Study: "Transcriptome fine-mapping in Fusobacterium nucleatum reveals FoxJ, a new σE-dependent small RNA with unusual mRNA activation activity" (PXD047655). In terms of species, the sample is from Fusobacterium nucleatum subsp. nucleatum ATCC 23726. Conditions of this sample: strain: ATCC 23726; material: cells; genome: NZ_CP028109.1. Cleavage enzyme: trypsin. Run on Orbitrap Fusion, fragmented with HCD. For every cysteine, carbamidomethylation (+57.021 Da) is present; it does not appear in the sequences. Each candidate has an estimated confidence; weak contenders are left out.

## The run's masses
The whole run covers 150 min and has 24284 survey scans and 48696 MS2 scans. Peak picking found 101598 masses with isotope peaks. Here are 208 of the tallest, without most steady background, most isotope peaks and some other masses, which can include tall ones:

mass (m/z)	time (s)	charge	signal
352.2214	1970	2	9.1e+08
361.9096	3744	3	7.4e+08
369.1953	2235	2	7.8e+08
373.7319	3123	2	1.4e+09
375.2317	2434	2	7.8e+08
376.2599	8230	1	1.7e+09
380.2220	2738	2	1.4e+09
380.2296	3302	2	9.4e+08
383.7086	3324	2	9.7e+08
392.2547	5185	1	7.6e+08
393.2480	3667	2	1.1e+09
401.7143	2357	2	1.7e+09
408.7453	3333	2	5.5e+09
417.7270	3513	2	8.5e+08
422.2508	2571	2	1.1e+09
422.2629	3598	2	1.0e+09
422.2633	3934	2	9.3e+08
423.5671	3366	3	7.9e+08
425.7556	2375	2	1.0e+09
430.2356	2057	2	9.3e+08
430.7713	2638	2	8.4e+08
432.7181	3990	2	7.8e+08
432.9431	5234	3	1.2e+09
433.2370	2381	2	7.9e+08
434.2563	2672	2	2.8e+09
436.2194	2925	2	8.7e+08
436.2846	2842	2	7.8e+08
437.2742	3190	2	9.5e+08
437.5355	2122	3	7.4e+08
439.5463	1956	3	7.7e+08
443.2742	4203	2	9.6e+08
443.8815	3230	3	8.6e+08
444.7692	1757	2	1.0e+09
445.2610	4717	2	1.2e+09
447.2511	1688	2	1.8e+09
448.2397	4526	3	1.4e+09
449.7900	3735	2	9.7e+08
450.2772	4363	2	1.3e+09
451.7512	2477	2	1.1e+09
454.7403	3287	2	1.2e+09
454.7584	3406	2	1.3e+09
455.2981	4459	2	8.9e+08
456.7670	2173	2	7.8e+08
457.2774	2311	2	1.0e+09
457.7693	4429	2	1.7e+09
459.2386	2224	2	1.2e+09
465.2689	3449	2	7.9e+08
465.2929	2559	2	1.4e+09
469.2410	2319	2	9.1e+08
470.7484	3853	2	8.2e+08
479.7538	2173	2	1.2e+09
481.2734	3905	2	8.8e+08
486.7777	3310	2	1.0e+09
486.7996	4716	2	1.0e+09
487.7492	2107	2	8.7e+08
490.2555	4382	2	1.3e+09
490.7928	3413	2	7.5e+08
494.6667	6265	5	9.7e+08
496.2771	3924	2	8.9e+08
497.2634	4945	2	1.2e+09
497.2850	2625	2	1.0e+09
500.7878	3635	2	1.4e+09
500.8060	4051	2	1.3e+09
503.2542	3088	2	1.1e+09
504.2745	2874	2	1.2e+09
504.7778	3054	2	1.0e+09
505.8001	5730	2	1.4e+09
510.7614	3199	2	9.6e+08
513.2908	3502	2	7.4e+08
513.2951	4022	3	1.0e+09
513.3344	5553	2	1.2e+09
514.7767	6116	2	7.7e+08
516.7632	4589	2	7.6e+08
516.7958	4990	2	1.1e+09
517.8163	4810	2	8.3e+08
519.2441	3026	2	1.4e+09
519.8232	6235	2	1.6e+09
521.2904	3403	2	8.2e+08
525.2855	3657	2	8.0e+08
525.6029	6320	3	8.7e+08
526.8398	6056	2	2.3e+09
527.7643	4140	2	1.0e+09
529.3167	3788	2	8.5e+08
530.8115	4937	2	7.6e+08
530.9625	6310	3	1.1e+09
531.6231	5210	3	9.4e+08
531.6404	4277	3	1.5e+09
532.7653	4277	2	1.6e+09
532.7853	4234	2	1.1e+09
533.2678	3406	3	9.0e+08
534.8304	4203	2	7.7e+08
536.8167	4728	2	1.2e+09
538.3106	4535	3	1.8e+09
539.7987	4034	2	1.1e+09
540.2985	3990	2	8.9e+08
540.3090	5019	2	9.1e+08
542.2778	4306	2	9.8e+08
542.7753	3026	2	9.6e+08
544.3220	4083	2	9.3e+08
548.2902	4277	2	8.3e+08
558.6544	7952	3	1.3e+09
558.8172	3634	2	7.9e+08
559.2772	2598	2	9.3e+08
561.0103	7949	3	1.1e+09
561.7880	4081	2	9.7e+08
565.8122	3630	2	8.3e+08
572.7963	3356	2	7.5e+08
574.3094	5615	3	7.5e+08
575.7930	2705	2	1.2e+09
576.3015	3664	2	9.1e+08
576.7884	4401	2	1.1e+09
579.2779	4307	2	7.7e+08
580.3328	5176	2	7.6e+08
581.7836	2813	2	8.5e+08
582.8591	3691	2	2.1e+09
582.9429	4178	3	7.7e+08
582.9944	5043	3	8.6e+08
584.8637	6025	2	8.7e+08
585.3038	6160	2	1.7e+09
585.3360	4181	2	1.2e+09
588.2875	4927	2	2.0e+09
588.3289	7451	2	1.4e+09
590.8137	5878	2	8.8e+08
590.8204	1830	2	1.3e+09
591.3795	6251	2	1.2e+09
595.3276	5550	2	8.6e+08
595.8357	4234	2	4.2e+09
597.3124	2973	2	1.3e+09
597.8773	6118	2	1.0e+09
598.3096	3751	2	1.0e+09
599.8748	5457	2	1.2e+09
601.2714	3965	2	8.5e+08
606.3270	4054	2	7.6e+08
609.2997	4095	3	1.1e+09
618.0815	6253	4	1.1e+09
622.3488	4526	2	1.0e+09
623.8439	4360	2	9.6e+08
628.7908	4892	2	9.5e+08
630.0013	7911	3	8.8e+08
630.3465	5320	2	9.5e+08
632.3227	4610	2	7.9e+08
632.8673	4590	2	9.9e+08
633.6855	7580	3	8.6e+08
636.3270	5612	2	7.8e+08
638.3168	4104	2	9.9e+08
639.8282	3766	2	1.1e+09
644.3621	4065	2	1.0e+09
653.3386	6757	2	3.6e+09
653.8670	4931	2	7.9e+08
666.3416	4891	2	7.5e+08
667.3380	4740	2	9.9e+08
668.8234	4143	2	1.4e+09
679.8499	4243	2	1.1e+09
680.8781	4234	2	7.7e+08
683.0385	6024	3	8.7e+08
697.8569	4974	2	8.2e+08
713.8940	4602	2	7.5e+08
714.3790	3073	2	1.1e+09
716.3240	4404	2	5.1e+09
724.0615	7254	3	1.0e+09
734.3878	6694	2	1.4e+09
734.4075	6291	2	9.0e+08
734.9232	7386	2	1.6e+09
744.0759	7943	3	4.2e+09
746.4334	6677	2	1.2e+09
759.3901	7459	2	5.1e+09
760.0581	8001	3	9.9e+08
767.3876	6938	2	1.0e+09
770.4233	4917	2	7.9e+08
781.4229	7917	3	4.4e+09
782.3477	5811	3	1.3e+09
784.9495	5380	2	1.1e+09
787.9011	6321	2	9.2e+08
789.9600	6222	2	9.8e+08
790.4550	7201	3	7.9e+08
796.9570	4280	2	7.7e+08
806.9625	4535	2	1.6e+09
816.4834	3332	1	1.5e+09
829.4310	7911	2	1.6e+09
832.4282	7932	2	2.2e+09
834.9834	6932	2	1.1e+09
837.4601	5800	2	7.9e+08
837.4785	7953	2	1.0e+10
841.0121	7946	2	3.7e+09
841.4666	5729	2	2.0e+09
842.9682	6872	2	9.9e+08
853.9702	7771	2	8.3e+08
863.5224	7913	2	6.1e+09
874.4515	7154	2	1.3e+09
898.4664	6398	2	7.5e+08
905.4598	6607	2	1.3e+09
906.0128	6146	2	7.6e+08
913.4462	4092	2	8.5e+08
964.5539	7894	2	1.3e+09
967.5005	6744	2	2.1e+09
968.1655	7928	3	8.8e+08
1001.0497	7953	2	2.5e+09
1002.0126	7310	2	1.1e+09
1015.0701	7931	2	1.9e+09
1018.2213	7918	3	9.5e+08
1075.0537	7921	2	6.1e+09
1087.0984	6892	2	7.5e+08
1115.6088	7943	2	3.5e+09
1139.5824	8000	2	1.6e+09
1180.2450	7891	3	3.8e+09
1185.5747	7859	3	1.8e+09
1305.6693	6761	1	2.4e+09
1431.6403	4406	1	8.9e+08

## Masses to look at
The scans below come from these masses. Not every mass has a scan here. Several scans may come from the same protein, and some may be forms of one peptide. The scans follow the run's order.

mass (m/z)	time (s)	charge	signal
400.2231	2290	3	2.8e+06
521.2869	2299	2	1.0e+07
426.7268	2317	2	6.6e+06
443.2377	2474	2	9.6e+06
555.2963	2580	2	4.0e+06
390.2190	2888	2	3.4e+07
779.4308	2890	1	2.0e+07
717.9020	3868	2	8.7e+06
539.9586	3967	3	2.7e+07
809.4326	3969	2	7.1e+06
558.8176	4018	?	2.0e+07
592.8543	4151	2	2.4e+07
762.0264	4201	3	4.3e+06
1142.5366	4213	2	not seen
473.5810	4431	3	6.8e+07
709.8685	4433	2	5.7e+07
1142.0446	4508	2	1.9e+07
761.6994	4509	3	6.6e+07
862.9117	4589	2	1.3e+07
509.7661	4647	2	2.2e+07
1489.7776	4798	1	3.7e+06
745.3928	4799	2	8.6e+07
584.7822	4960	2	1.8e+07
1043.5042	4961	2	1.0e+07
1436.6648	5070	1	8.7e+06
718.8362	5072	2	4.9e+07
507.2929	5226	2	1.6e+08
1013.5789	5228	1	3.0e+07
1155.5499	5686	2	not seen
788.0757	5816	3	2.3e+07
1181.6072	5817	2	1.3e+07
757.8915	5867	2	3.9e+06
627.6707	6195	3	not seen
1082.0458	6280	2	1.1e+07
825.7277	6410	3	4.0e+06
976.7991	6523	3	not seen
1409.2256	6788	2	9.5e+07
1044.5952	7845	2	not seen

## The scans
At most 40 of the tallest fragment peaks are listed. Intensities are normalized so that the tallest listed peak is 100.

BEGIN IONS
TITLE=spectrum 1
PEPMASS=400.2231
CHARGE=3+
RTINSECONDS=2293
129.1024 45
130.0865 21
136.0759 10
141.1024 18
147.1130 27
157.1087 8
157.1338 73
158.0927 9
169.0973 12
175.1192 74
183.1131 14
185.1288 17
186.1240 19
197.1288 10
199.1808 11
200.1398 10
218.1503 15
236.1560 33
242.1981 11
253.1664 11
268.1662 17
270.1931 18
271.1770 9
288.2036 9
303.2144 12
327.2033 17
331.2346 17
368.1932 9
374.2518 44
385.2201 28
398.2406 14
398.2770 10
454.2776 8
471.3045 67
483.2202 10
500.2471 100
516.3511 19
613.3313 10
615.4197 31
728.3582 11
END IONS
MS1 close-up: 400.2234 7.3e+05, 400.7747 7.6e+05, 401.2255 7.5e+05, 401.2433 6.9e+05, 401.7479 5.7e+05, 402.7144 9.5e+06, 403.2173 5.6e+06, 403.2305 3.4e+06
Assignment: RIN(deam)DLDPAKR
How sure: 98%
Protein: Fe(3+) ions import ATP-binding protein FbpC (fbpC, Q8RGC8)
Assignments: 175.1192: y(1), 303.2144: y(2), 374.2518: y(3), 471.3045: y(4), 236.1560: y(4)^2, 270.1931: b(2), 385.2201: b(3), 500.2471: b(4), 613.3313: b(5), 728.3582: b(6), 157.1087: y(1)-H2O, 158.0927: y(1)-NH3, 454.2776: y(4)-NH3, 253.1664: b(2)-NH3, 368.1932: b(3)-NH3, 483.2202: b(4)-NH3, 242.1981: a(2), 141.1024: internal-PA-CO, 169.0973: internal-PA, 200.1398: internal-AK

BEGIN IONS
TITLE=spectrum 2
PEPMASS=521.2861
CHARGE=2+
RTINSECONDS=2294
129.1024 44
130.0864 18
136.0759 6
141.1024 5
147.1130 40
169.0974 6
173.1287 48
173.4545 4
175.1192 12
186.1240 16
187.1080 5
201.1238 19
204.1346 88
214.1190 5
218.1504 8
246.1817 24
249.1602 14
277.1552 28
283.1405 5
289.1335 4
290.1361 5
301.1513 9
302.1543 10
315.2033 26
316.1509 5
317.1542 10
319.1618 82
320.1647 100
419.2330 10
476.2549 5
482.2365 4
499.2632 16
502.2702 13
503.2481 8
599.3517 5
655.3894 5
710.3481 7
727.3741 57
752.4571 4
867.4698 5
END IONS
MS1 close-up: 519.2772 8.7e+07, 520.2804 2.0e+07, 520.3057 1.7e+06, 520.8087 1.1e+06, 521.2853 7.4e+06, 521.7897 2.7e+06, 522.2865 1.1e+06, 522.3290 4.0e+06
Assignment: RINDLDPAK
How sure: 99%
Protein: Fe(3+) ions import ATP-binding protein FbpC (fbpC, Q8RGC8)
Assignments: 147.1130: y(1), 218.1504: y(2), 315.2033: y(3), 499.2632: b(4), 727.3741: b(6), 129.1024: y(1)-H2O, 130.0864: y(1)-NH3, 201.1238: y(2)-NH3, 482.2365: b(4)-NH3, 710.3481: b(6)-NH3

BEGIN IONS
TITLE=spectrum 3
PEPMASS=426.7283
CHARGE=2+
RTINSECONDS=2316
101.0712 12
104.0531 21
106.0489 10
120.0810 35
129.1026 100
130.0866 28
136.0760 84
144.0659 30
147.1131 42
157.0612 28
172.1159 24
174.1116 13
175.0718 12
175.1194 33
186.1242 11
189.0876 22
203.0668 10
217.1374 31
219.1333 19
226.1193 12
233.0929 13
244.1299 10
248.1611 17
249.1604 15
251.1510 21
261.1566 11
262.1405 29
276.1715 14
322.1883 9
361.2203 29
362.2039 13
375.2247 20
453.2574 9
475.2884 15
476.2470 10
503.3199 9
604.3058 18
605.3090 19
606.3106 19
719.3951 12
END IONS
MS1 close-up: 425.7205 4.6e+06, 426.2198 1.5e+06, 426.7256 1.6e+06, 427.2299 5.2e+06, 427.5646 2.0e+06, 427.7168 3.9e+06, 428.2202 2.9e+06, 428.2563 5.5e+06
Assignment: IYNSLDK
How sure: 75%
Protein: Methyltransferase type 11 domain-containing protein (HMPREF0397_0284, D5RAP9), if the peptide is right
Assignments: 147.1131: y(1), 262.1405: y(2), 375.2247: y(3), 129.1026: y(1)-H2O, 130.0866: y(1)-NH3, 244.1299: y(2)-H2O, 249.1604: a(2), 136.0760: Imm-Y

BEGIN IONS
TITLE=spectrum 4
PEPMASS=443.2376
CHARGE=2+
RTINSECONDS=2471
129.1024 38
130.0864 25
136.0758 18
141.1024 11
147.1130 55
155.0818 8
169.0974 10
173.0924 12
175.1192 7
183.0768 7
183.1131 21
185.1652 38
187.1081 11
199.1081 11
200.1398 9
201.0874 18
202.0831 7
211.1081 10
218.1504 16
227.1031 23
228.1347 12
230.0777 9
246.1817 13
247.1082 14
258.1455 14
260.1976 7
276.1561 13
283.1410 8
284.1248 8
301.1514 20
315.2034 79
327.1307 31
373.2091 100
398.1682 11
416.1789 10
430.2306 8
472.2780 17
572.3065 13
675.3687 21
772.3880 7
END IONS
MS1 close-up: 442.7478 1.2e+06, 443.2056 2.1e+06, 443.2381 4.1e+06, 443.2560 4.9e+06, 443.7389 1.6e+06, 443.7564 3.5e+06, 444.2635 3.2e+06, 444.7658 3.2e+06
Compared with scan 2, the neutral mass is about 156.10 Da lighter. Recurring here: that scan's y(1), y(2) and y(3).
Assignment: INDLDPAK
How sure: 99%
Protein: Fe(3+) ions import ATP-binding protein FbpC (fbpC, Q8RGC8)
Assignments: 147.1130: y(1), 218.1504: y(2), 315.2034: y(3), 430.2306: y(4), 772.3880: y(7), 228.1347: b(2), 129.1024: y(1)-H2O, 130.0864: y(1)-NH3, 211.1081: b(2)-NH3, 200.1398: a(2), 284.1248: internal-DPA

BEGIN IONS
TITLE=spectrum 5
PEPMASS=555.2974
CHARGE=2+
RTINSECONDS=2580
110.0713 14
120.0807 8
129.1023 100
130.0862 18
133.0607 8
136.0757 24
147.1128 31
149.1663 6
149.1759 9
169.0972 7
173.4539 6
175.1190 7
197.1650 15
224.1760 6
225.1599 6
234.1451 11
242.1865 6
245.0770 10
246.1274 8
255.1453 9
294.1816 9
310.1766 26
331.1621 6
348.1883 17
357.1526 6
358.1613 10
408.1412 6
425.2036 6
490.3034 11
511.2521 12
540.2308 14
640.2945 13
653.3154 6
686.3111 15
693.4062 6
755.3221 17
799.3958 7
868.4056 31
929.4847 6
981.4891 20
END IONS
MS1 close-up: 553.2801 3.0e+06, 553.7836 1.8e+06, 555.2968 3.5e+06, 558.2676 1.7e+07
Assignment: KLLDEYNSK
How sure: 99%
Protein: Fic family protein (HMPREF0397_0598, D5RBL3)
Assignments: 147.1128: y(1), 234.1451: y(2), 348.1883: y(3), 511.2521: y(4), 640.2945: y(5), 755.3221: y(6), 868.4056: y(7), 981.4891: y(8), 242.1865: b(2), 129.1023: y(1)-H2O, 130.0862: y(1)-NH3, 331.1621: y(3)-NH3, 224.1760: b(2)-H2O, 225.1599: b(2)-NH3, 358.1613: internal-LDE, 408.1412: internal-DEY, 136.0757: Imm-Y

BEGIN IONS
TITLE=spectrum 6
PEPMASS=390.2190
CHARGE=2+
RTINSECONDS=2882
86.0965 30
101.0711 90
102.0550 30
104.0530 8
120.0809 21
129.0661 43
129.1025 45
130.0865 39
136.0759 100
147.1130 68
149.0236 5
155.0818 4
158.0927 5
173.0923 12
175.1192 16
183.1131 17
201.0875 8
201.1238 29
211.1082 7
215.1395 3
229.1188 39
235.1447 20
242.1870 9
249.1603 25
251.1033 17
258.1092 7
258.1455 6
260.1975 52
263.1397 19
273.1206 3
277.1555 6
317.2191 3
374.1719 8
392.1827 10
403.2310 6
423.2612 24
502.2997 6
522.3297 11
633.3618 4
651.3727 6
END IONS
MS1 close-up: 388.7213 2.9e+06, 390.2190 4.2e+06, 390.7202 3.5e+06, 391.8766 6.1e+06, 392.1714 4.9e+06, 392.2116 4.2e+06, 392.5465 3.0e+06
Assignment: GAEVYLK
How sure: 99%
Protein: Fe(3+) ions import ATP-binding protein FbpC (fbpC, Q8RGC8)
Assignments: 147.1130: y(1), 260.1975: y(2), 423.2612: y(3), 522.3297: y(4), 651.3727: y(5), 129.0661: b(2), 258.1092: b(3), 129.1025: y(1)-H2O, 130.0865: y(1)-NH3, 242.1870: y(2)-H2O, 633.3618: y(5)-H2O, 101.0711: a(2), 173.0923: internal-AE-CO, 201.0875: internal-AE, 201.1238: internal-EV-CO, 211.1082: internal-EV-H2O, 229.1188: internal-EV, 235.1447: internal-VY-CO, 249.1603: internal-YL-CO, 263.1397: internal-VY, 277.1555: internal-YL, 374.1719: internal-EVY-H2O, 392.1827: internal-EVY, 86.0965: Imm-L/I, 102.0550: Imm-E, 136.0759: Imm-Y

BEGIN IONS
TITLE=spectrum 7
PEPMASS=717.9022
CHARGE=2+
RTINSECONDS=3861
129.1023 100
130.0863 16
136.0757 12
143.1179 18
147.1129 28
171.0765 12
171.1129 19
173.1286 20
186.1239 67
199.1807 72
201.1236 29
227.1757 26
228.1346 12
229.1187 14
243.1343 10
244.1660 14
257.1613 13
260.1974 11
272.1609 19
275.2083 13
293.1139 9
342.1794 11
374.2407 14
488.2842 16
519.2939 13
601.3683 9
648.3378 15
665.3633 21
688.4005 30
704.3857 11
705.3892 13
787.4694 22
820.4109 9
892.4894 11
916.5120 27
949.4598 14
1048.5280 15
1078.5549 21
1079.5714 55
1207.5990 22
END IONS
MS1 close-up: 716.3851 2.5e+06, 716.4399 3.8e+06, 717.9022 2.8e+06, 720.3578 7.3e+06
Assignment: VAGKYEVSLNNIK
How sure: 99%
Protein: Fe(3+) ions import ATP-binding protein FbpC (fbpC, Q8RGC8)
Assignments: 147.1129: y(1), 260.1974: y(2), 374.2407: y(3), 488.2842: y(4), 601.3683: y(5), 688.4005: y(6), 787.4694: y(7), 916.5120: y(8), 1079.5714: y(9), 171.1129: b(2), 228.1346: b(3), 519.2939: b(5), 648.3378: b(6), 129.1023: y(1)-H2O, 130.0863: y(1)-NH3, 143.1179: a(2), 257.1613: internal-AGK, 342.1794: internal-LNN, 136.0757: Imm-Y
Further peaks fit a co-eluting peptide: LLEGENINFEKK (2+, m/z 717.39): 227.1757: b(2), 275.2083: y(2), 665.3633: y(5), 892.4894: y(7), 1078.5549: y(9), 1207.5990: y(10)

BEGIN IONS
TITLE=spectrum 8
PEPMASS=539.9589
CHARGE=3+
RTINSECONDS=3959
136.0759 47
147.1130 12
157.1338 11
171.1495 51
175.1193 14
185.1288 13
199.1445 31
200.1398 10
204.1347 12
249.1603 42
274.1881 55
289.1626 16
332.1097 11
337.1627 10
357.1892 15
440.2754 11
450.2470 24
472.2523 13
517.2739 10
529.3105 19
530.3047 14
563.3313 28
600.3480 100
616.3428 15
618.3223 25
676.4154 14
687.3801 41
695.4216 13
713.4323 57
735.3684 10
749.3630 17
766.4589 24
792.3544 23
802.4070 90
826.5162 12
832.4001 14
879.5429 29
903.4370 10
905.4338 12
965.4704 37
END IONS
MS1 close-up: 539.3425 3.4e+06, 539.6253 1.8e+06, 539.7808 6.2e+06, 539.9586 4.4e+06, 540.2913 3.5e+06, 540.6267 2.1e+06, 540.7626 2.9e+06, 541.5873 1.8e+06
Assignment: AKSEDFNLLAERPK
How sure: 90%
Protein: dTDP-4-dehydrorhamnose reductase (rfbD, D5RFH7)
Assignments: 147.1130: y(1), 529.3105: y(4), 600.3480: y(5), 713.4323: y(6), 826.5162: y(7), 200.1398: b(2), 792.3544: b(7), 905.4338: b(8), 695.4216: y(6)-H2O, 332.1097: internal-SED, 357.1892: internal-AER

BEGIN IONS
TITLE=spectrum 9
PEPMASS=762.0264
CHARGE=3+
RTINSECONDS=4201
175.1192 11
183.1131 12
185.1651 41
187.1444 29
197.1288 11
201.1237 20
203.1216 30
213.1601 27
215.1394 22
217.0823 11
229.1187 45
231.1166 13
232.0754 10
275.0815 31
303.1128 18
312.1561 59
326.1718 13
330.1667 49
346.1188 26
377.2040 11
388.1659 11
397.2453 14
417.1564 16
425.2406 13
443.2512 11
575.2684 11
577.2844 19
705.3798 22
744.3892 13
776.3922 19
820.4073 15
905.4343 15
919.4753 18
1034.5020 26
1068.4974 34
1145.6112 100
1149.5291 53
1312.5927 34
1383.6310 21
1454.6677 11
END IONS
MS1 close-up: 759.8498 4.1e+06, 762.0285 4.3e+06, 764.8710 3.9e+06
Assignment: IDTIINCAAYN(deam)DVDKAETEK
How sure: 99%
Protein: dTDP-4-dehydrorhamnose reductase (rfbD, D5RFH7)
Assignments: 377.2040: y(3), 577.2844: y(5), 705.3798: y(6), 820.4073: y(7), 919.4753: y(8), 1034.5020: y(9), 1149.5291: y(10), 575.2684: y(10)^2, 1312.5927: y(11), 1383.6310: y(12), 1454.6677: y(13), 229.1187: b(2), 330.1667: b(3), 443.2512: b(4), 312.1561: b(3)-H2O, 425.2406: b(4)-H2O, 201.1237: a(2), 187.1444: internal-TI-CO, 197.1288: internal-TI-H2O, 215.1394: internal-TI, 217.0823: internal-DT, 232.0754: internal-CA, 275.0815: internal-NC, 303.1128: internal-CAA, 346.1188: internal-NCA, 388.1659: internal-INC, 417.1564: internal-NCAA

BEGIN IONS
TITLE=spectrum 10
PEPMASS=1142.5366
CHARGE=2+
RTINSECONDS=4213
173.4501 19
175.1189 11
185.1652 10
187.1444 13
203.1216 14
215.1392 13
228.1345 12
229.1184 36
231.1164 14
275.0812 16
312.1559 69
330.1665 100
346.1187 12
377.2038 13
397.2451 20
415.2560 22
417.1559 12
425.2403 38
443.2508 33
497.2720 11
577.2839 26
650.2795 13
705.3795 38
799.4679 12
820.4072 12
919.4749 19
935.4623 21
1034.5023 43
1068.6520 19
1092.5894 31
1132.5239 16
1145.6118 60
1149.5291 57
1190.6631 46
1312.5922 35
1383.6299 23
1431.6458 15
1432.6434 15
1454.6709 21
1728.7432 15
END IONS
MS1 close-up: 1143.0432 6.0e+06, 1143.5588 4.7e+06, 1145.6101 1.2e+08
Same neutral mass as scan 9, in a different charge state and at about the same time. The peaks in common include scan 9's y(6), y(7), y(8), y(9), y(10), y(11), y(12) and y(13).
Assignment: IDTIINCAAYN(deam)DVDKAETEK
How sure: 99%
Protein: dTDP-4-dehydrorhamnose reductase (rfbD, D5RFH7)
Assignments: 377.2038: y(3), 577.2839: y(5), 705.3795: y(6), 820.4072: y(7), 919.4749: y(8), 1034.5023: y(9), 1149.5291: y(10), 1312.5922: y(11), 1383.6299: y(12), 1454.6709: y(13), 1728.7432: y(15), 229.1184: b(2), 330.1665: b(3), 443.2508: b(4), 312.1559: b(3)-H2O, 425.2403: b(4)-H2O, 415.2560: a(4), 187.1444: internal-TI-CO, 215.1392: internal-TI, 228.1345: internal-IN, 275.0812: internal-NC, 346.1187: internal-NCA, 417.1559: internal-NCAA

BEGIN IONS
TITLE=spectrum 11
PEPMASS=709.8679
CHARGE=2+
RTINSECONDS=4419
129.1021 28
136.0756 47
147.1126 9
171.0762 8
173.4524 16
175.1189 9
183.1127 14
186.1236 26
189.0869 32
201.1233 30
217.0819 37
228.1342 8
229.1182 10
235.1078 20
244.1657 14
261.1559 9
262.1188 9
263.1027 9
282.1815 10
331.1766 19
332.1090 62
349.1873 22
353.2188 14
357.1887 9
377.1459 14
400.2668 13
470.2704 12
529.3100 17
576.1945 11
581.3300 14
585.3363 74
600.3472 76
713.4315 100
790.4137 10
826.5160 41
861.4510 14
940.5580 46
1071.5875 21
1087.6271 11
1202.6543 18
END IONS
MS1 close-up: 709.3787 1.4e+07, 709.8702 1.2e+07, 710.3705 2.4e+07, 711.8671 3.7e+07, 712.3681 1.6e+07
Against scan 8, the neutral mass is about 199.13 Da lighter. Shared peaks include scan 8's y(1), y(4), y(5), y(6) and y(7).
Assignment: SEDFNLLAERPK
How sure: 99%
Protein: dTDP-4-dehydrorhamnose reductase (rfbD, D5RFH7)
Assignments: 147.1126: y(1), 244.1657: y(2), 400.2668: y(3), 529.3100: y(4), 600.3472: y(5), 713.4315: y(6), 826.5160: y(7), 940.5580: y(8), 1087.6271: y(9), 1202.6543: y(10), 217.0819: b(2), 332.1090: b(3), 129.1021: y(1)-H2O, 576.1945: b(5)-NH3, 189.0869: a(2), 228.1342: internal-NL, 235.1078: internal-DF-CO, 262.1188: internal-FN, 263.1027: internal-DF, 357.1887: internal-AER, 377.1459: internal-DFN, 470.2704: internal-LAER

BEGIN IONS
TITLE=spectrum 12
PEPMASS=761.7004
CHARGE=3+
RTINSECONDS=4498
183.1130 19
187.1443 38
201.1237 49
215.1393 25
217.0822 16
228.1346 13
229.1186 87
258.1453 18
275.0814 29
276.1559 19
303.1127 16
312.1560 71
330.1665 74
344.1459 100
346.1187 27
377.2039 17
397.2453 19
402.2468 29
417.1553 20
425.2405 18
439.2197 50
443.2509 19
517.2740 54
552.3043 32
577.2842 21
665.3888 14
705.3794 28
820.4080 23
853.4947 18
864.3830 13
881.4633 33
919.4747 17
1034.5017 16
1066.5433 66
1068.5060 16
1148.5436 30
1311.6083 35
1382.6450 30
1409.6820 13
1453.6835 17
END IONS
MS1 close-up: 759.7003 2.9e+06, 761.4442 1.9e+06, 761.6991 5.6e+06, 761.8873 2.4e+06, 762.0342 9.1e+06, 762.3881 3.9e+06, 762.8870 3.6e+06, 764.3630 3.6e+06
Compared with scan 9, this peptide measures about 0.98 Da lighter. Recurring here: that scan's b(3), b(4), y(3), y(5), y(6), y(7), y(8) and y(9). Shifted by that mass: scan 9's y(10) to 1148.5436, y(11) to 1311.6083, y(12) to 1382.6450, y(13) to 1453.6835.
Assignment: IDTIINCAAYNDVDKAETEK
How sure: 99%
Protein: dTDP-4-dehydrorhamnose reductase (rfbD, D5RFH7)
Assignments: 276.1559: y(2), 377.2039: y(3), 577.2842: y(5), 705.3794: y(6), 820.4080: y(7), 919.4747: y(8), 1034.5017: y(9), 1148.5436: y(10), 1311.6083: y(11), 1382.6450: y(12), 1453.6835: y(13), 864.3830: y(15)^2, 229.1186: b(2), 330.1665: b(3), 443.2509: b(4), 258.1453: y(2)-H2O, 312.1560: b(3)-H2O, 425.2405: b(4)-H2O, 201.1237: a(2), 187.1443: internal-TI-CO, 215.1393: internal-TI, 217.0822: internal-DT, 228.1346: internal-IN, 275.0814: internal-NC, 303.1127: internal-CAA, 346.1187: internal-NCA, 417.1553: internal-NCAA

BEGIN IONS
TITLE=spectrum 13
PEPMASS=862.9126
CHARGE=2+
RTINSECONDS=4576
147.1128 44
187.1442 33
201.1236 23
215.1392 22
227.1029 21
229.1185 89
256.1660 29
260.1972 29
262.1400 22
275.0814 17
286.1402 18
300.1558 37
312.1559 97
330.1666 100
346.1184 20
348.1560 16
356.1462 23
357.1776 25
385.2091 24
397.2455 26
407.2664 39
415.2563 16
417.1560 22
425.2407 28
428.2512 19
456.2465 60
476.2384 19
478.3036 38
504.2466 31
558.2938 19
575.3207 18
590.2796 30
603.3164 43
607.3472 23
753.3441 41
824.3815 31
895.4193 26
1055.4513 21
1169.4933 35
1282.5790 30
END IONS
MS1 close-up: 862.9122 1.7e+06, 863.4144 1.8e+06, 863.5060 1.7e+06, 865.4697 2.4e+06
Compared with scan 12, this peptide measures about 558.27 Da lighter. The peaks in common include scan 12's b(2) and b(3). Shifted by that mass: that scan's y(6) to 147.1128 (y(1) here), y(7) to 262.1400 (y(2) here), y(9) to 476.2384 (y(4) here), y(10) to 590.2796 (y(5) here), y(11) to 753.3441 (y(6) here).
Assignment: IDTIINCAAYNDVDK
How sure: 99%
Protein: dTDP-4-dehydrorhamnose reductase (rfbD, D5RFH7)
Assignments: 147.1128: y(1), 262.1400: y(2), 476.2384: y(4), 590.2796: y(5), 753.3441: y(6), 824.3815: y(7), 895.4193: y(8), 1055.4513: y(9), 1169.4933: y(10), 1282.5790: y(11), 229.1185: b(2), 330.1666: b(3), 312.1559: b(3)-H2O, 425.2407: b(4)-H2O, 201.1236: a(2), 187.1442: internal-TI-CO, 215.1392: internal-TI, 275.0814: internal-NC, 346.1184: internal-NCA, 417.1560: internal-NCAA

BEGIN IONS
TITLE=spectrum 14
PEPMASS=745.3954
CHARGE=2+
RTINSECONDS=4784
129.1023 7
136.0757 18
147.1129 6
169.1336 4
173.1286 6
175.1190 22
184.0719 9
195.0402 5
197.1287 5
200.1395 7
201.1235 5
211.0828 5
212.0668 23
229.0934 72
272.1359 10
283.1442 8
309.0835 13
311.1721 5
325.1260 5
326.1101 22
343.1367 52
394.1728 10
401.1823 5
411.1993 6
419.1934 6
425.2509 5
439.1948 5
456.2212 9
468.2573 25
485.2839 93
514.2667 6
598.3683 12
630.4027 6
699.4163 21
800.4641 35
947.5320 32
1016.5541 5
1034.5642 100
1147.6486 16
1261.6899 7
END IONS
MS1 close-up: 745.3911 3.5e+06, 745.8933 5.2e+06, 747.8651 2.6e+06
Assignment: NNNISFTTIPVNR
How sure: 99%
Protein: Pyridoxamine 5'-phosphate oxidase family protein (pdxH, D5RES8)
Assignments: 175.1190: y(1), 485.2839: y(4), 598.3683: y(5), 699.4163: y(6), 800.4641: y(7), 947.5320: y(8), 1034.5642: y(9), 1147.6486: y(10), 1261.6899: y(11), 229.0934: b(2), 343.1367: b(3), 456.2212: b(4), 272.1359: y(2)-NH3, 468.2573: y(4)-NH3, 1016.5541: y(9)-H2O, 211.0828: b(2)-H2O, 212.0668: b(2)-NH3, 325.1260: b(3)-H2O, 326.1101: b(3)-NH3, 439.1948: b(4)-NH3, 169.1336: internal-PV-CO, 173.1286: internal-IS-CO, 197.1287: internal-PV, 201.1235: internal-IS, 311.1721: internal-PVN

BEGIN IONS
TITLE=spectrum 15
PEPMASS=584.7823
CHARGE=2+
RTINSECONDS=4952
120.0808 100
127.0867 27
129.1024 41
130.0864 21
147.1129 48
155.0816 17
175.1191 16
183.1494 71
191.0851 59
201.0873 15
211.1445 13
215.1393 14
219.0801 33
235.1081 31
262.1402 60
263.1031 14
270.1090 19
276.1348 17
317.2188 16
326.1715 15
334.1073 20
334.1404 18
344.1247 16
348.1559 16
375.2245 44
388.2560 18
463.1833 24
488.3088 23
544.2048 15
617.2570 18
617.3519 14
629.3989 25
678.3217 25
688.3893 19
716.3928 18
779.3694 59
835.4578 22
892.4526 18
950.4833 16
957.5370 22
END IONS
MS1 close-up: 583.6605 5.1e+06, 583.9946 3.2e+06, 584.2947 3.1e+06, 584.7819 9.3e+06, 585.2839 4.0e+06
Assignment: M(ox)ADFAEIIDK
How sure: 99%
Protein: Pyridoxamine 5'-phosphate oxidase family protein (pdxH, D5RES8)
Assignments: 147.1129: y(1), 262.1402: y(2), 375.2245: y(3), 488.3088: y(4), 617.3519: y(5), 688.3893: y(6), 835.4578: y(7), 950.4833: y(8), 219.0801: b(2), 334.1073: b(3), 129.1024: y(1)-H2O, 130.0864: y(1)-NH3, 155.0816: b(2)-CH4SO, 270.1090: b(3)-CH4SO, 617.2570: b(6)-CH4SO, 191.0851: a(2), 201.0873: internal-AE, 235.1081: internal-DF-CO, 263.1031: internal-DF, 334.1404: internal-ADF, 348.1559: internal-FAE, 463.1833: internal-DFAE, 120.0808: Imm-F
Further peaks fit a co-eluting peptide: AGFLTSETWR (2+, m/z 584.29): 175.1191: y(1), 276.1348: b(3), 678.3217: y(5), 779.3694: y(6), 892.4526: y(7)

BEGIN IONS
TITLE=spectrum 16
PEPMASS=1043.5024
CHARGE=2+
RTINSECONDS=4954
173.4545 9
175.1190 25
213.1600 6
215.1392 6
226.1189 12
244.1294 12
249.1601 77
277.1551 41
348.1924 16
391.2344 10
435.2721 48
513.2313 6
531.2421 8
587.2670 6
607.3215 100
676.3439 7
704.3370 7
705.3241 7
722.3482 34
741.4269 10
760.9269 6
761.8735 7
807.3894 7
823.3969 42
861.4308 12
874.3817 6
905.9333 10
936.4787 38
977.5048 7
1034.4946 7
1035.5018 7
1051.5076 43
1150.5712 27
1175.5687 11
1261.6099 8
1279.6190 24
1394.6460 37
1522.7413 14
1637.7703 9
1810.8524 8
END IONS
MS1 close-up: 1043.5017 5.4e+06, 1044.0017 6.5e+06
Assignment: YIATDKDEVDITN(deam)GDFLR
How sure: 99%
Protein: dTDP-4-dehydrorhamnose reductase (rfbD, D5RFH7)
Assignments: 175.1190: y(1), 435.2721: y(3), 607.3215: y(5), 722.3482: y(6), 823.3969: y(7), 936.4787: y(8), 1051.5076: y(9), 1150.5712: y(10), 1279.6190: y(11), 1394.6460: y(12), 1522.7413: y(13), 761.8735: y(13)^2, 1637.7703: y(14), 277.1551: b(2), 348.1924: b(3), 807.3894: b(7), 1035.5018: b(9), 704.3370: y(6)-H2O, 705.3241: y(6)-NH3, 1261.6099: y(11)-H2O, 249.1601: a(2), 1034.4946: precursor-H2O^2, 215.1392: internal-IT, 244.1294: internal-DK

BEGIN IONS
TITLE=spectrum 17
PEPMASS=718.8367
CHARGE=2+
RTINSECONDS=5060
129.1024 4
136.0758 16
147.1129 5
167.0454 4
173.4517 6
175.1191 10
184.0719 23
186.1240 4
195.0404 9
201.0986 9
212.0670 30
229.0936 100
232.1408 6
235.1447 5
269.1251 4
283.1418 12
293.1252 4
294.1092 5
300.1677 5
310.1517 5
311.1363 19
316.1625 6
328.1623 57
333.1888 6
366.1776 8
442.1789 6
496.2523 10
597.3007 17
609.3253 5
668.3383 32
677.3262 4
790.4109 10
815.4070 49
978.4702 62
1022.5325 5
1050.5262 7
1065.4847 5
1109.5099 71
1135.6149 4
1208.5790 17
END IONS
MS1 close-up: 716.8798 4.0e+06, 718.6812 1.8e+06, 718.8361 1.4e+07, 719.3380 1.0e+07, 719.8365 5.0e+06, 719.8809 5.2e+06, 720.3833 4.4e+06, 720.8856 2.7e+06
Assignment: NNVMYFATYTGR
How sure: 99%
Protein: Pyridoxamine 5'-phosphate oxidase family protein (pdxH, D5RES8)
Assignments: 175.1191: y(1), 232.1408: y(2), 333.1888: y(3), 496.2523: y(4), 597.3007: y(5), 668.3383: y(6), 815.4070: y(7), 978.4702: y(8), 1109.5099: y(9), 1208.5790: y(10), 229.0936: b(2), 328.1623: b(3), 316.1625: y(3)-NH3, 212.0670: b(2)-NH3, 310.1517: b(3)-H2O, 311.1363: b(3)-NH3, 442.1789: b(4)-NH3, 201.0986: a(2), 300.1677: a(3), 136.0758: Imm-Y

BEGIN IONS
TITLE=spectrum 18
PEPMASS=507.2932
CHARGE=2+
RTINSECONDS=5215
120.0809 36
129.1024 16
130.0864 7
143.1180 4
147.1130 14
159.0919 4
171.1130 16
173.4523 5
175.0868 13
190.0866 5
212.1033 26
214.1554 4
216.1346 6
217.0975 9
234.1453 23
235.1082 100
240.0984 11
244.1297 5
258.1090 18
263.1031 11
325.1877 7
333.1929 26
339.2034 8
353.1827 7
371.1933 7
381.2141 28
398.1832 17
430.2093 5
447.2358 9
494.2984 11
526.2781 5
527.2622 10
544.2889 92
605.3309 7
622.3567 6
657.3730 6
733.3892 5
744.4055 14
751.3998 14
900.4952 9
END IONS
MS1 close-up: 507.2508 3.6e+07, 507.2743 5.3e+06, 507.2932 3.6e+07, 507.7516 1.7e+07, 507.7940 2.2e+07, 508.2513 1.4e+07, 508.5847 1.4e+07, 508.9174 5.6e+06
Assignment: LGVSIPNWK
How sure: 99%
Protein: dTDP-4-dehydrorhamnose reductase (rfbD, D5RFH7)
Assignments: 147.1130: y(1), 333.1929: y(2), 447.2358: y(3), 544.2889: y(4), 657.3730: y(5), 744.4055: y(6), 900.4952: y(8), 171.1130: b(2), 129.1024: y(1)-H2O, 130.0864: y(1)-NH3, 430.2093: y(3)-NH3, 526.2781: y(4)-H2O, 527.2622: y(4)-NH3, 339.2034: b(4)-H2O, 143.1180: a(2), 244.1297: internal-GVS, 325.1877: internal-IPN, 398.1832: internal-PNW, 159.0919: Imm-W
Further peaks fit a co-eluting peptide: DFEQIFSK (2+, m/z 507.25): 234.1453: y(2), 263.1031: b(2), 381.2141: y(3), 494.2984: y(4), 622.3567: y(5), 751.3998: y(6)

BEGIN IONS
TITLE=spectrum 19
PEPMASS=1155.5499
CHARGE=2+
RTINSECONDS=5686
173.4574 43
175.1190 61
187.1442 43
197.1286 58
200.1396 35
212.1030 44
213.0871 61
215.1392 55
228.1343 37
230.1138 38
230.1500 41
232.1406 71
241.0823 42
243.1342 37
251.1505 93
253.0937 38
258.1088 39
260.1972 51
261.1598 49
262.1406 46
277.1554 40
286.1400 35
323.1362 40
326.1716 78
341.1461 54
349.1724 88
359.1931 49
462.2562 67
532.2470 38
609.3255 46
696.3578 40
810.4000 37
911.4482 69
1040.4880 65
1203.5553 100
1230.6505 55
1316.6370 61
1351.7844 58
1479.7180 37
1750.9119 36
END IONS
Assignment: LTEEQTQYIYETNSFISDK as its M+1 isotope
How sure: 98%
Protein: Fic family protein (HMPREF0397_0598, D5RBL3)
Assignments: 262.1406: y(2), 349.1724: y(3), 462.2562: y(4), 609.3255: y(5), 696.3578: y(6), 810.4000: y(7), 911.4482: y(8), 1040.4880: y(9), 1203.5553: y(10), 1316.6370: y(11), 215.1392: b(2), 197.1286: b(2)-H2O, 326.1716: b(3)-H2O, 187.1442: a(2), 212.1030: internal-QT-H2O, 230.1138: internal-QT, 258.1088: internal-EQ, 261.1598: internal-FI, 277.1554: internal-YI

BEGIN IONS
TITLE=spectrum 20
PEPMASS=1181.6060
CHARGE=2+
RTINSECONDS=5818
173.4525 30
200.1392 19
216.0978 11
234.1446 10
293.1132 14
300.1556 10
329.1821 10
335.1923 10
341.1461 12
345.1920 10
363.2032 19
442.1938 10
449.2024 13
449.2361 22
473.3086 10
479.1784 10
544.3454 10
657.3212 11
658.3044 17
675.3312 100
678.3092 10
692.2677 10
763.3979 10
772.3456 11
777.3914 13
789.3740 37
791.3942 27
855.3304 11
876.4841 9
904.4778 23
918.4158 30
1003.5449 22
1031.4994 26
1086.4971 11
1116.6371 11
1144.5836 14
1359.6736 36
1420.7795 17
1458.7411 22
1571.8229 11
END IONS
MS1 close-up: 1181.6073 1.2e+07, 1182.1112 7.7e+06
Assignment: AKYEGELLVSQIIENPENTSK
How sure: 99%
Protein: dTDP-4-dehydrorhamnose reductase (rfbD, D5RFH7)
Assignments: 234.1446: y(2), 335.1923: y(3), 449.2361: y(4), 675.3312: y(6), 789.3740: y(7), 918.4158: y(8), 1031.4994: y(9), 1144.5836: y(10), 1359.6736: y(12), 1458.7411: y(13), 1571.8229: y(14), 200.1392: b(2), 363.2032: b(3), 678.3092: b(6), 791.3942: b(7), 904.4778: b(8), 1003.5449: b(9), 657.3212: y(6)-H2O, 658.3044: y(6)-NH3, 772.3456: y(7)-NH3, 345.1920: b(3)-H2O, 763.3979: a(7), 876.4841: a(8), 216.0978: internal-SQ, 293.1132: internal-YE, 300.1556: internal-GEL, 329.1821: internal-SQI, 341.1461: internal-ENP, 442.1938: internal-PENT, 479.1784: internal-YEGE

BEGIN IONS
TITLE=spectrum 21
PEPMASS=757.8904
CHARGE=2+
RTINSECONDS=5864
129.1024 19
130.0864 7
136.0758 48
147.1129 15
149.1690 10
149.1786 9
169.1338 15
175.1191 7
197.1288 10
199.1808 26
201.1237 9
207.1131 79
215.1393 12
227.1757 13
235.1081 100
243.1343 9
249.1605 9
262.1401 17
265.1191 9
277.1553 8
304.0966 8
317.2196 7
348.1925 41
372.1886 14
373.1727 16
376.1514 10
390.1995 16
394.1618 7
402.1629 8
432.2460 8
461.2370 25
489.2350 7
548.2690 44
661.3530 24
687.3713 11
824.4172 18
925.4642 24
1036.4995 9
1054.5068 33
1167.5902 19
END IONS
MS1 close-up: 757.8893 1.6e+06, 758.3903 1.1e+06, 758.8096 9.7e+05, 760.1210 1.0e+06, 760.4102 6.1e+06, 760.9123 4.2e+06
Assignment: AYLIETYLSAQDK
How sure: 99%
Protein: Fic family protein (HMPREF0397_0598, D5RBL3)
Assignments: 147.1129: y(1), 262.1401: y(2), 390.1995: y(3), 461.2370: y(4), 548.2690: y(5), 661.3530: y(6), 824.4172: y(7), 925.4642: y(8), 1054.5068: y(9), 1167.5902: y(10), 235.1081: b(2), 348.1925: b(3), 129.1024: y(1)-H2O, 130.0864: y(1)-NH3, 372.1886: y(3)-H2O, 373.1727: y(3)-NH3, 1036.4995: y(9)-H2O, 207.1131: a(2), 199.1808: internal-LI-CO, 201.1237: internal-LS, 215.1393: internal-IE-CO, 227.1757: internal-LI, 243.1343: internal-IE, 249.1605: internal-YL-CO, 265.1191: internal-TY, 277.1553: internal-YL, 376.1514: internal-ETY-H2O, 394.1618: internal-ETY, 402.1629: internal-SAQD, 136.0758: Imm-Y

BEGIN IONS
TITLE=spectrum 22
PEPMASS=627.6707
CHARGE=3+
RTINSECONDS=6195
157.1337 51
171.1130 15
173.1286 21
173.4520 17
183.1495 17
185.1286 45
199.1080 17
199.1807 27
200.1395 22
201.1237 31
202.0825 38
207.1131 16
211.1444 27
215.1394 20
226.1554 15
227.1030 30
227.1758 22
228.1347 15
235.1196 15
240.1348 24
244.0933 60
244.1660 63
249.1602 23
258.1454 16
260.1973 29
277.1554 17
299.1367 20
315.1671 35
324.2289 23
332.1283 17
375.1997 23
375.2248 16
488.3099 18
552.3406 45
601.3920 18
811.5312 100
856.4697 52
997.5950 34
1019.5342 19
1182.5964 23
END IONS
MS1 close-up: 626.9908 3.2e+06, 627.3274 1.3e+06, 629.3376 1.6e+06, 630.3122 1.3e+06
Assignment: ASLSNIIYYPHTLFNK
How sure: 60%
Protein: Uncharacterized protein (HMPREF0397_1016, D5RCT1), if the peptide is right
Assignments: 856.4697: y(7), 1019.5342: y(8), 1182.5964: y(9), 244.1660: a(3)

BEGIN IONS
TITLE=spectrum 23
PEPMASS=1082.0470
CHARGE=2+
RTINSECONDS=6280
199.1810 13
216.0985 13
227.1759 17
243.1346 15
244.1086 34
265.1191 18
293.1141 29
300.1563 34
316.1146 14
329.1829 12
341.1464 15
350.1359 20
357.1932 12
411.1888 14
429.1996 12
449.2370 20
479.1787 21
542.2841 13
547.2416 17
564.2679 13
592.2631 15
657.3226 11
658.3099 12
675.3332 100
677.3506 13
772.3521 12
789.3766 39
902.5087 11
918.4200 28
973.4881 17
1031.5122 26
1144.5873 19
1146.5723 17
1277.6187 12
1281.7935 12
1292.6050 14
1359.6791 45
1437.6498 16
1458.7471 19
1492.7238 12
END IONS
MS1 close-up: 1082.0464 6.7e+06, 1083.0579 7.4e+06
Relative to scan 20, the neutral mass is about 199.12 Da lighter. The peaks in common include scan 20's y(4), y(6), y(7), y(8), y(9), y(10), y(12) and y(13). Moved by the same mass: that scan's b(6) to 479.1787 (b(4) here), b(7) to 592.2631 (b(5) here).
Assignment: YEGELLVSQIIENPENTSK
How sure: 99%
Protein: dTDP-4-dehydrorhamnose reductase (rfbD, D5RFH7)
Assignments: 449.2370: y(4), 675.3332: y(6), 789.3766: y(7), 918.4200: y(8), 1031.5122: y(9), 1144.5873: y(10), 1359.6791: y(12), 1458.7471: y(13), 293.1141: b(2), 350.1359: b(3), 479.1787: b(4), 592.2631: b(5), 657.3226: y(6)-H2O, 658.3099: y(6)-NH3, 772.3521: y(7)-NH3, 265.1191: a(2), 564.2679: a(5), 199.1810: internal-LL-CO, 216.0985: internal-SQ, 227.1759: internal-LL, 243.1346: internal-EL, 300.1563: internal-GEL, 316.1146: internal-EGE, 329.1829: internal-SQI, 341.1464: internal-ENP, 429.1996: internal-EGEL

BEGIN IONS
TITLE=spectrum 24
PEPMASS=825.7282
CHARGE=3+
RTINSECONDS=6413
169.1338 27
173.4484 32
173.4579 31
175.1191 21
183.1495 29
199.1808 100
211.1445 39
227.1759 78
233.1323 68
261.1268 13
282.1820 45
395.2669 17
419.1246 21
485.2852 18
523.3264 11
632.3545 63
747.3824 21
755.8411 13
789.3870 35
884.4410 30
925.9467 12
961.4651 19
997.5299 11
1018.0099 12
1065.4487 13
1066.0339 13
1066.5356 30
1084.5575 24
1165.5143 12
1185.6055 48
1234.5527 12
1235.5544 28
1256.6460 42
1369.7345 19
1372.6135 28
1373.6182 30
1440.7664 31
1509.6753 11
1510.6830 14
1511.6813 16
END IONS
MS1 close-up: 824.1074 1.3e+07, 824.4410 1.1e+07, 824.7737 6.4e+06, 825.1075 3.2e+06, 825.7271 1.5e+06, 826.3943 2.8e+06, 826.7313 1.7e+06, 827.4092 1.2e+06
Assignment: M(ox)INECEEIALATSIHDFPNVR
How sure: 99%
Protein: Pyridoxamine 5'-phosphate oxidase family protein (pdxH, D5RES8)
Assignments: 175.1191: y(1), 485.2852: y(4), 632.3545: y(5), 747.3824: y(6), 884.4410: y(7), 997.5299: y(8), 1084.5575: y(9), 1185.6055: y(10), 1256.6460: y(11), 1369.7345: y(12), 1440.7664: y(13), 261.1268: b(2), 1373.6182: b(12)-H2O, 233.1323: a(2), 419.1246: internal-ECE

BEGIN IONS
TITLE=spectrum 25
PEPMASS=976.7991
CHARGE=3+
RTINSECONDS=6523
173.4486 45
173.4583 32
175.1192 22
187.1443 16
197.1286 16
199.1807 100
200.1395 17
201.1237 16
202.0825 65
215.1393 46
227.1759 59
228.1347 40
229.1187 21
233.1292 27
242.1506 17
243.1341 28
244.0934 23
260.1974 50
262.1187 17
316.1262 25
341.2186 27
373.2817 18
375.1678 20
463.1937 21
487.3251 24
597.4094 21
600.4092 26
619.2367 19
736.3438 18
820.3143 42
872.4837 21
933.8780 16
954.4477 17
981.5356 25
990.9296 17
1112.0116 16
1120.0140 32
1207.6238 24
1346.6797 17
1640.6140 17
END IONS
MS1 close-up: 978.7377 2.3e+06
Assignment: IINSNFPYNEDFEHSEFEDINILK as its M+1 isotope
How sure: 85%
Protein: Uncharacterized protein (HMPREF0397_1016, D5RCT1)
Assignments: 260.1974: y(2), 373.2817: y(3), 187.1443: y(3)^2, 487.3251: y(4), 600.4092: y(5), 1207.6238: y(10), 1120.0140: y(18)^2, 227.1759: b(2), 341.2186: b(3), 199.1807: a(2), 316.1262: internal-NSN, 375.1678: internal-PYN, 463.1937: internal-NSNF, 619.2367: internal-PYNED

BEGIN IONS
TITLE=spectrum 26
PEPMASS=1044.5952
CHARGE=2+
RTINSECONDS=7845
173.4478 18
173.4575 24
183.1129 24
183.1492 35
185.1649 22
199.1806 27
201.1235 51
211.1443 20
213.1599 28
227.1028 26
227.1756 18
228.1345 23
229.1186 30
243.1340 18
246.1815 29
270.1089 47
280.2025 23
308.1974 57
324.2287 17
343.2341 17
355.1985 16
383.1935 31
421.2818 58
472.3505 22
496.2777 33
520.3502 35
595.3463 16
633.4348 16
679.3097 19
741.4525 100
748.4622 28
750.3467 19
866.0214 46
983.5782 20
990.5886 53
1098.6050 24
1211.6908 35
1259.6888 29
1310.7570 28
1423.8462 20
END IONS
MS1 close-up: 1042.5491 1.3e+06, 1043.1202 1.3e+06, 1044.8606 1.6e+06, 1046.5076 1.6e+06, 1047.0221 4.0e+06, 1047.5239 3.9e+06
Assignment: EVEPPIIVLDLEPGDIIVK
How sure: 99%
Protein: Uncharacterized protein (HMPREF0397_1995, D5RFL0)
Assignments: 246.1815: y(2), 472.3505: y(4), 741.4525: y(7), 983.5782: y(9), 1098.6050: y(10), 1211.6908: y(11), 1310.7570: y(12), 1423.8462: y(13), 866.0214: y(16)^2, 229.1186: b(2), 990.5886: b(9), 201.1235: a(2), 270.1089: internal-PGD, 308.1974: internal-PPI, 324.2287: internal-PII, 383.1935: internal-PGDI, 421.2818: internal-PPII, 496.2777: internal-PGDII, 520.3502: internal-PPIIV, 595.3463: internal-PGDIIV, 633.4348: internal-PPIIVL

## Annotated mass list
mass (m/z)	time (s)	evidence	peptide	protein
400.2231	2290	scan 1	RIN(deam)DLDPAKR	fbpC
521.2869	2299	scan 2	RINDLDPAK	fbpC
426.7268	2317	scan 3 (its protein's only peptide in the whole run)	IYNSLDK (uncertain)	Methyltransferase type 11 domain-containing protein (D5RAP9), if the peptide is right (rests on one peptide)
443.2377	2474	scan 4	INDLDPAK	fbpC
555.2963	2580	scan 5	KLLDEYNSK	Fic family protein (D5RBL3)
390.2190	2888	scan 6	GAEVYLK	fbpC
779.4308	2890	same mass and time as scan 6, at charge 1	GAEVYLK	fbpC
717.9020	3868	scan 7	VAGKYEVSLNNIK	fbpC
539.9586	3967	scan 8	AKSEDFNLLAERPK	rfbD
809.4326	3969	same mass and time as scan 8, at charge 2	AKSEDFNLLAERPK	rfbD
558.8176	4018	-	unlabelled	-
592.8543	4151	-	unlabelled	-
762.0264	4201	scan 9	IDTIINCAAYN(deam)DVDKAETEK	rfbD
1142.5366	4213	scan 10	IDTIINCAAYN(deam)DVDKAETEK	rfbD
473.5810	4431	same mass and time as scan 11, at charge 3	SEDFNLLAERPK	rfbD
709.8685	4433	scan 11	SEDFNLLAERPK	rfbD
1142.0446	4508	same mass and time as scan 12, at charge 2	IDTIINCAAYNDVDKAETEK	rfbD
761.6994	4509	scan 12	IDTIINCAAYNDVDKAETEK	rfbD
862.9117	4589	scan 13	IDTIINCAAYNDVDK	rfbD
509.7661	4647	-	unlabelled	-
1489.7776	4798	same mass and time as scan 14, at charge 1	NNNISFTTIPVNR	pdxH
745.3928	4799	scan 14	NNNISFTTIPVNR	pdxH
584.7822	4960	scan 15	M(ox)ADFAEIIDK	pdxH
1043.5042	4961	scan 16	YIATDKDEVDITN(deam)GDFLR	rfbD
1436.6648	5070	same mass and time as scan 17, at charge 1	NNVMYFATYTGR	pdxH
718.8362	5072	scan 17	NNVMYFATYTGR	pdxH
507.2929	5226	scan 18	LGVSIPNWK	rfbD
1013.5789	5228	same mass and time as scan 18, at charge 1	LGVSIPNWK	rfbD
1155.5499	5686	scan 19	LTEEQTQYIYETNSFISDK as its M+1 isotope	Fic family protein (D5RBL3)
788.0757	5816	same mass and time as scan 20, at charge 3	AKYEGELLVSQIIENPENTSK	rfbD
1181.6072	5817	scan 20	AKYEGELLVSQIIENPENTSK	rfbD
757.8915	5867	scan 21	AYLIETYLSAQDK	Fic family protein (D5RBL3)
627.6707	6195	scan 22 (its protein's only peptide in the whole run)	ASLSNIIYYPHTLFNK (uncertain)	Uncharacterized protein (D5RCT1), if the peptide is right (rests on one peptide)
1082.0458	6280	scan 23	YEGELLVSQIIENPENTSK	rfbD
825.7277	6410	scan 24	M(ox)INECEEIALATSIHDFPNVR	pdxH
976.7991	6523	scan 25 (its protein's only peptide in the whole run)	IINSNFPYNEDFEHSEFEDINILK as its M+1 isotope	Uncharacterized protein (D5RCT1) (rests on one peptide)
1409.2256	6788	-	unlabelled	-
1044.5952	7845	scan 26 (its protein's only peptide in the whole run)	EVEPPIIVLDLEPGDIIVK	Uncharacterized protein (D5RFL0) (rests on one peptide)

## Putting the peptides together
- Scans 1, 2, 4, 6 and 7: 5 peptides of Fe(3+) ions import ATP-binding protein FbpC (fbpC, Q8RGC8). These scans cover residues 67-76, 252-264 and 333-339 of its 371 residues.
- Scans 5, 19 and 21: 3 peptides of Fic family protein (HMPREF0397_0598, D5RBL3). These scans cover residues 40-58, 140-148 and 215-227 of its 239 residues.
- Scans 8, 9, 10, 11, 12, 13, 16, 18, 20 and 23: 8 peptides of dTDP-4-dehydrorhamnose reductase (rfbD, D5RFH7). These scans cover residues 26-43, 55-74, 138-158, 252-265 and 278-286 of its 307 residues.
- Scans 14, 15, 17 and 24: 4 peptides of Pyridoxamine 5'-phosphate oxidase family protein (pdxH, D5RES8). These scans cover residues 10-30, 40-51, 60-72 and 102-111 of its 140 residues.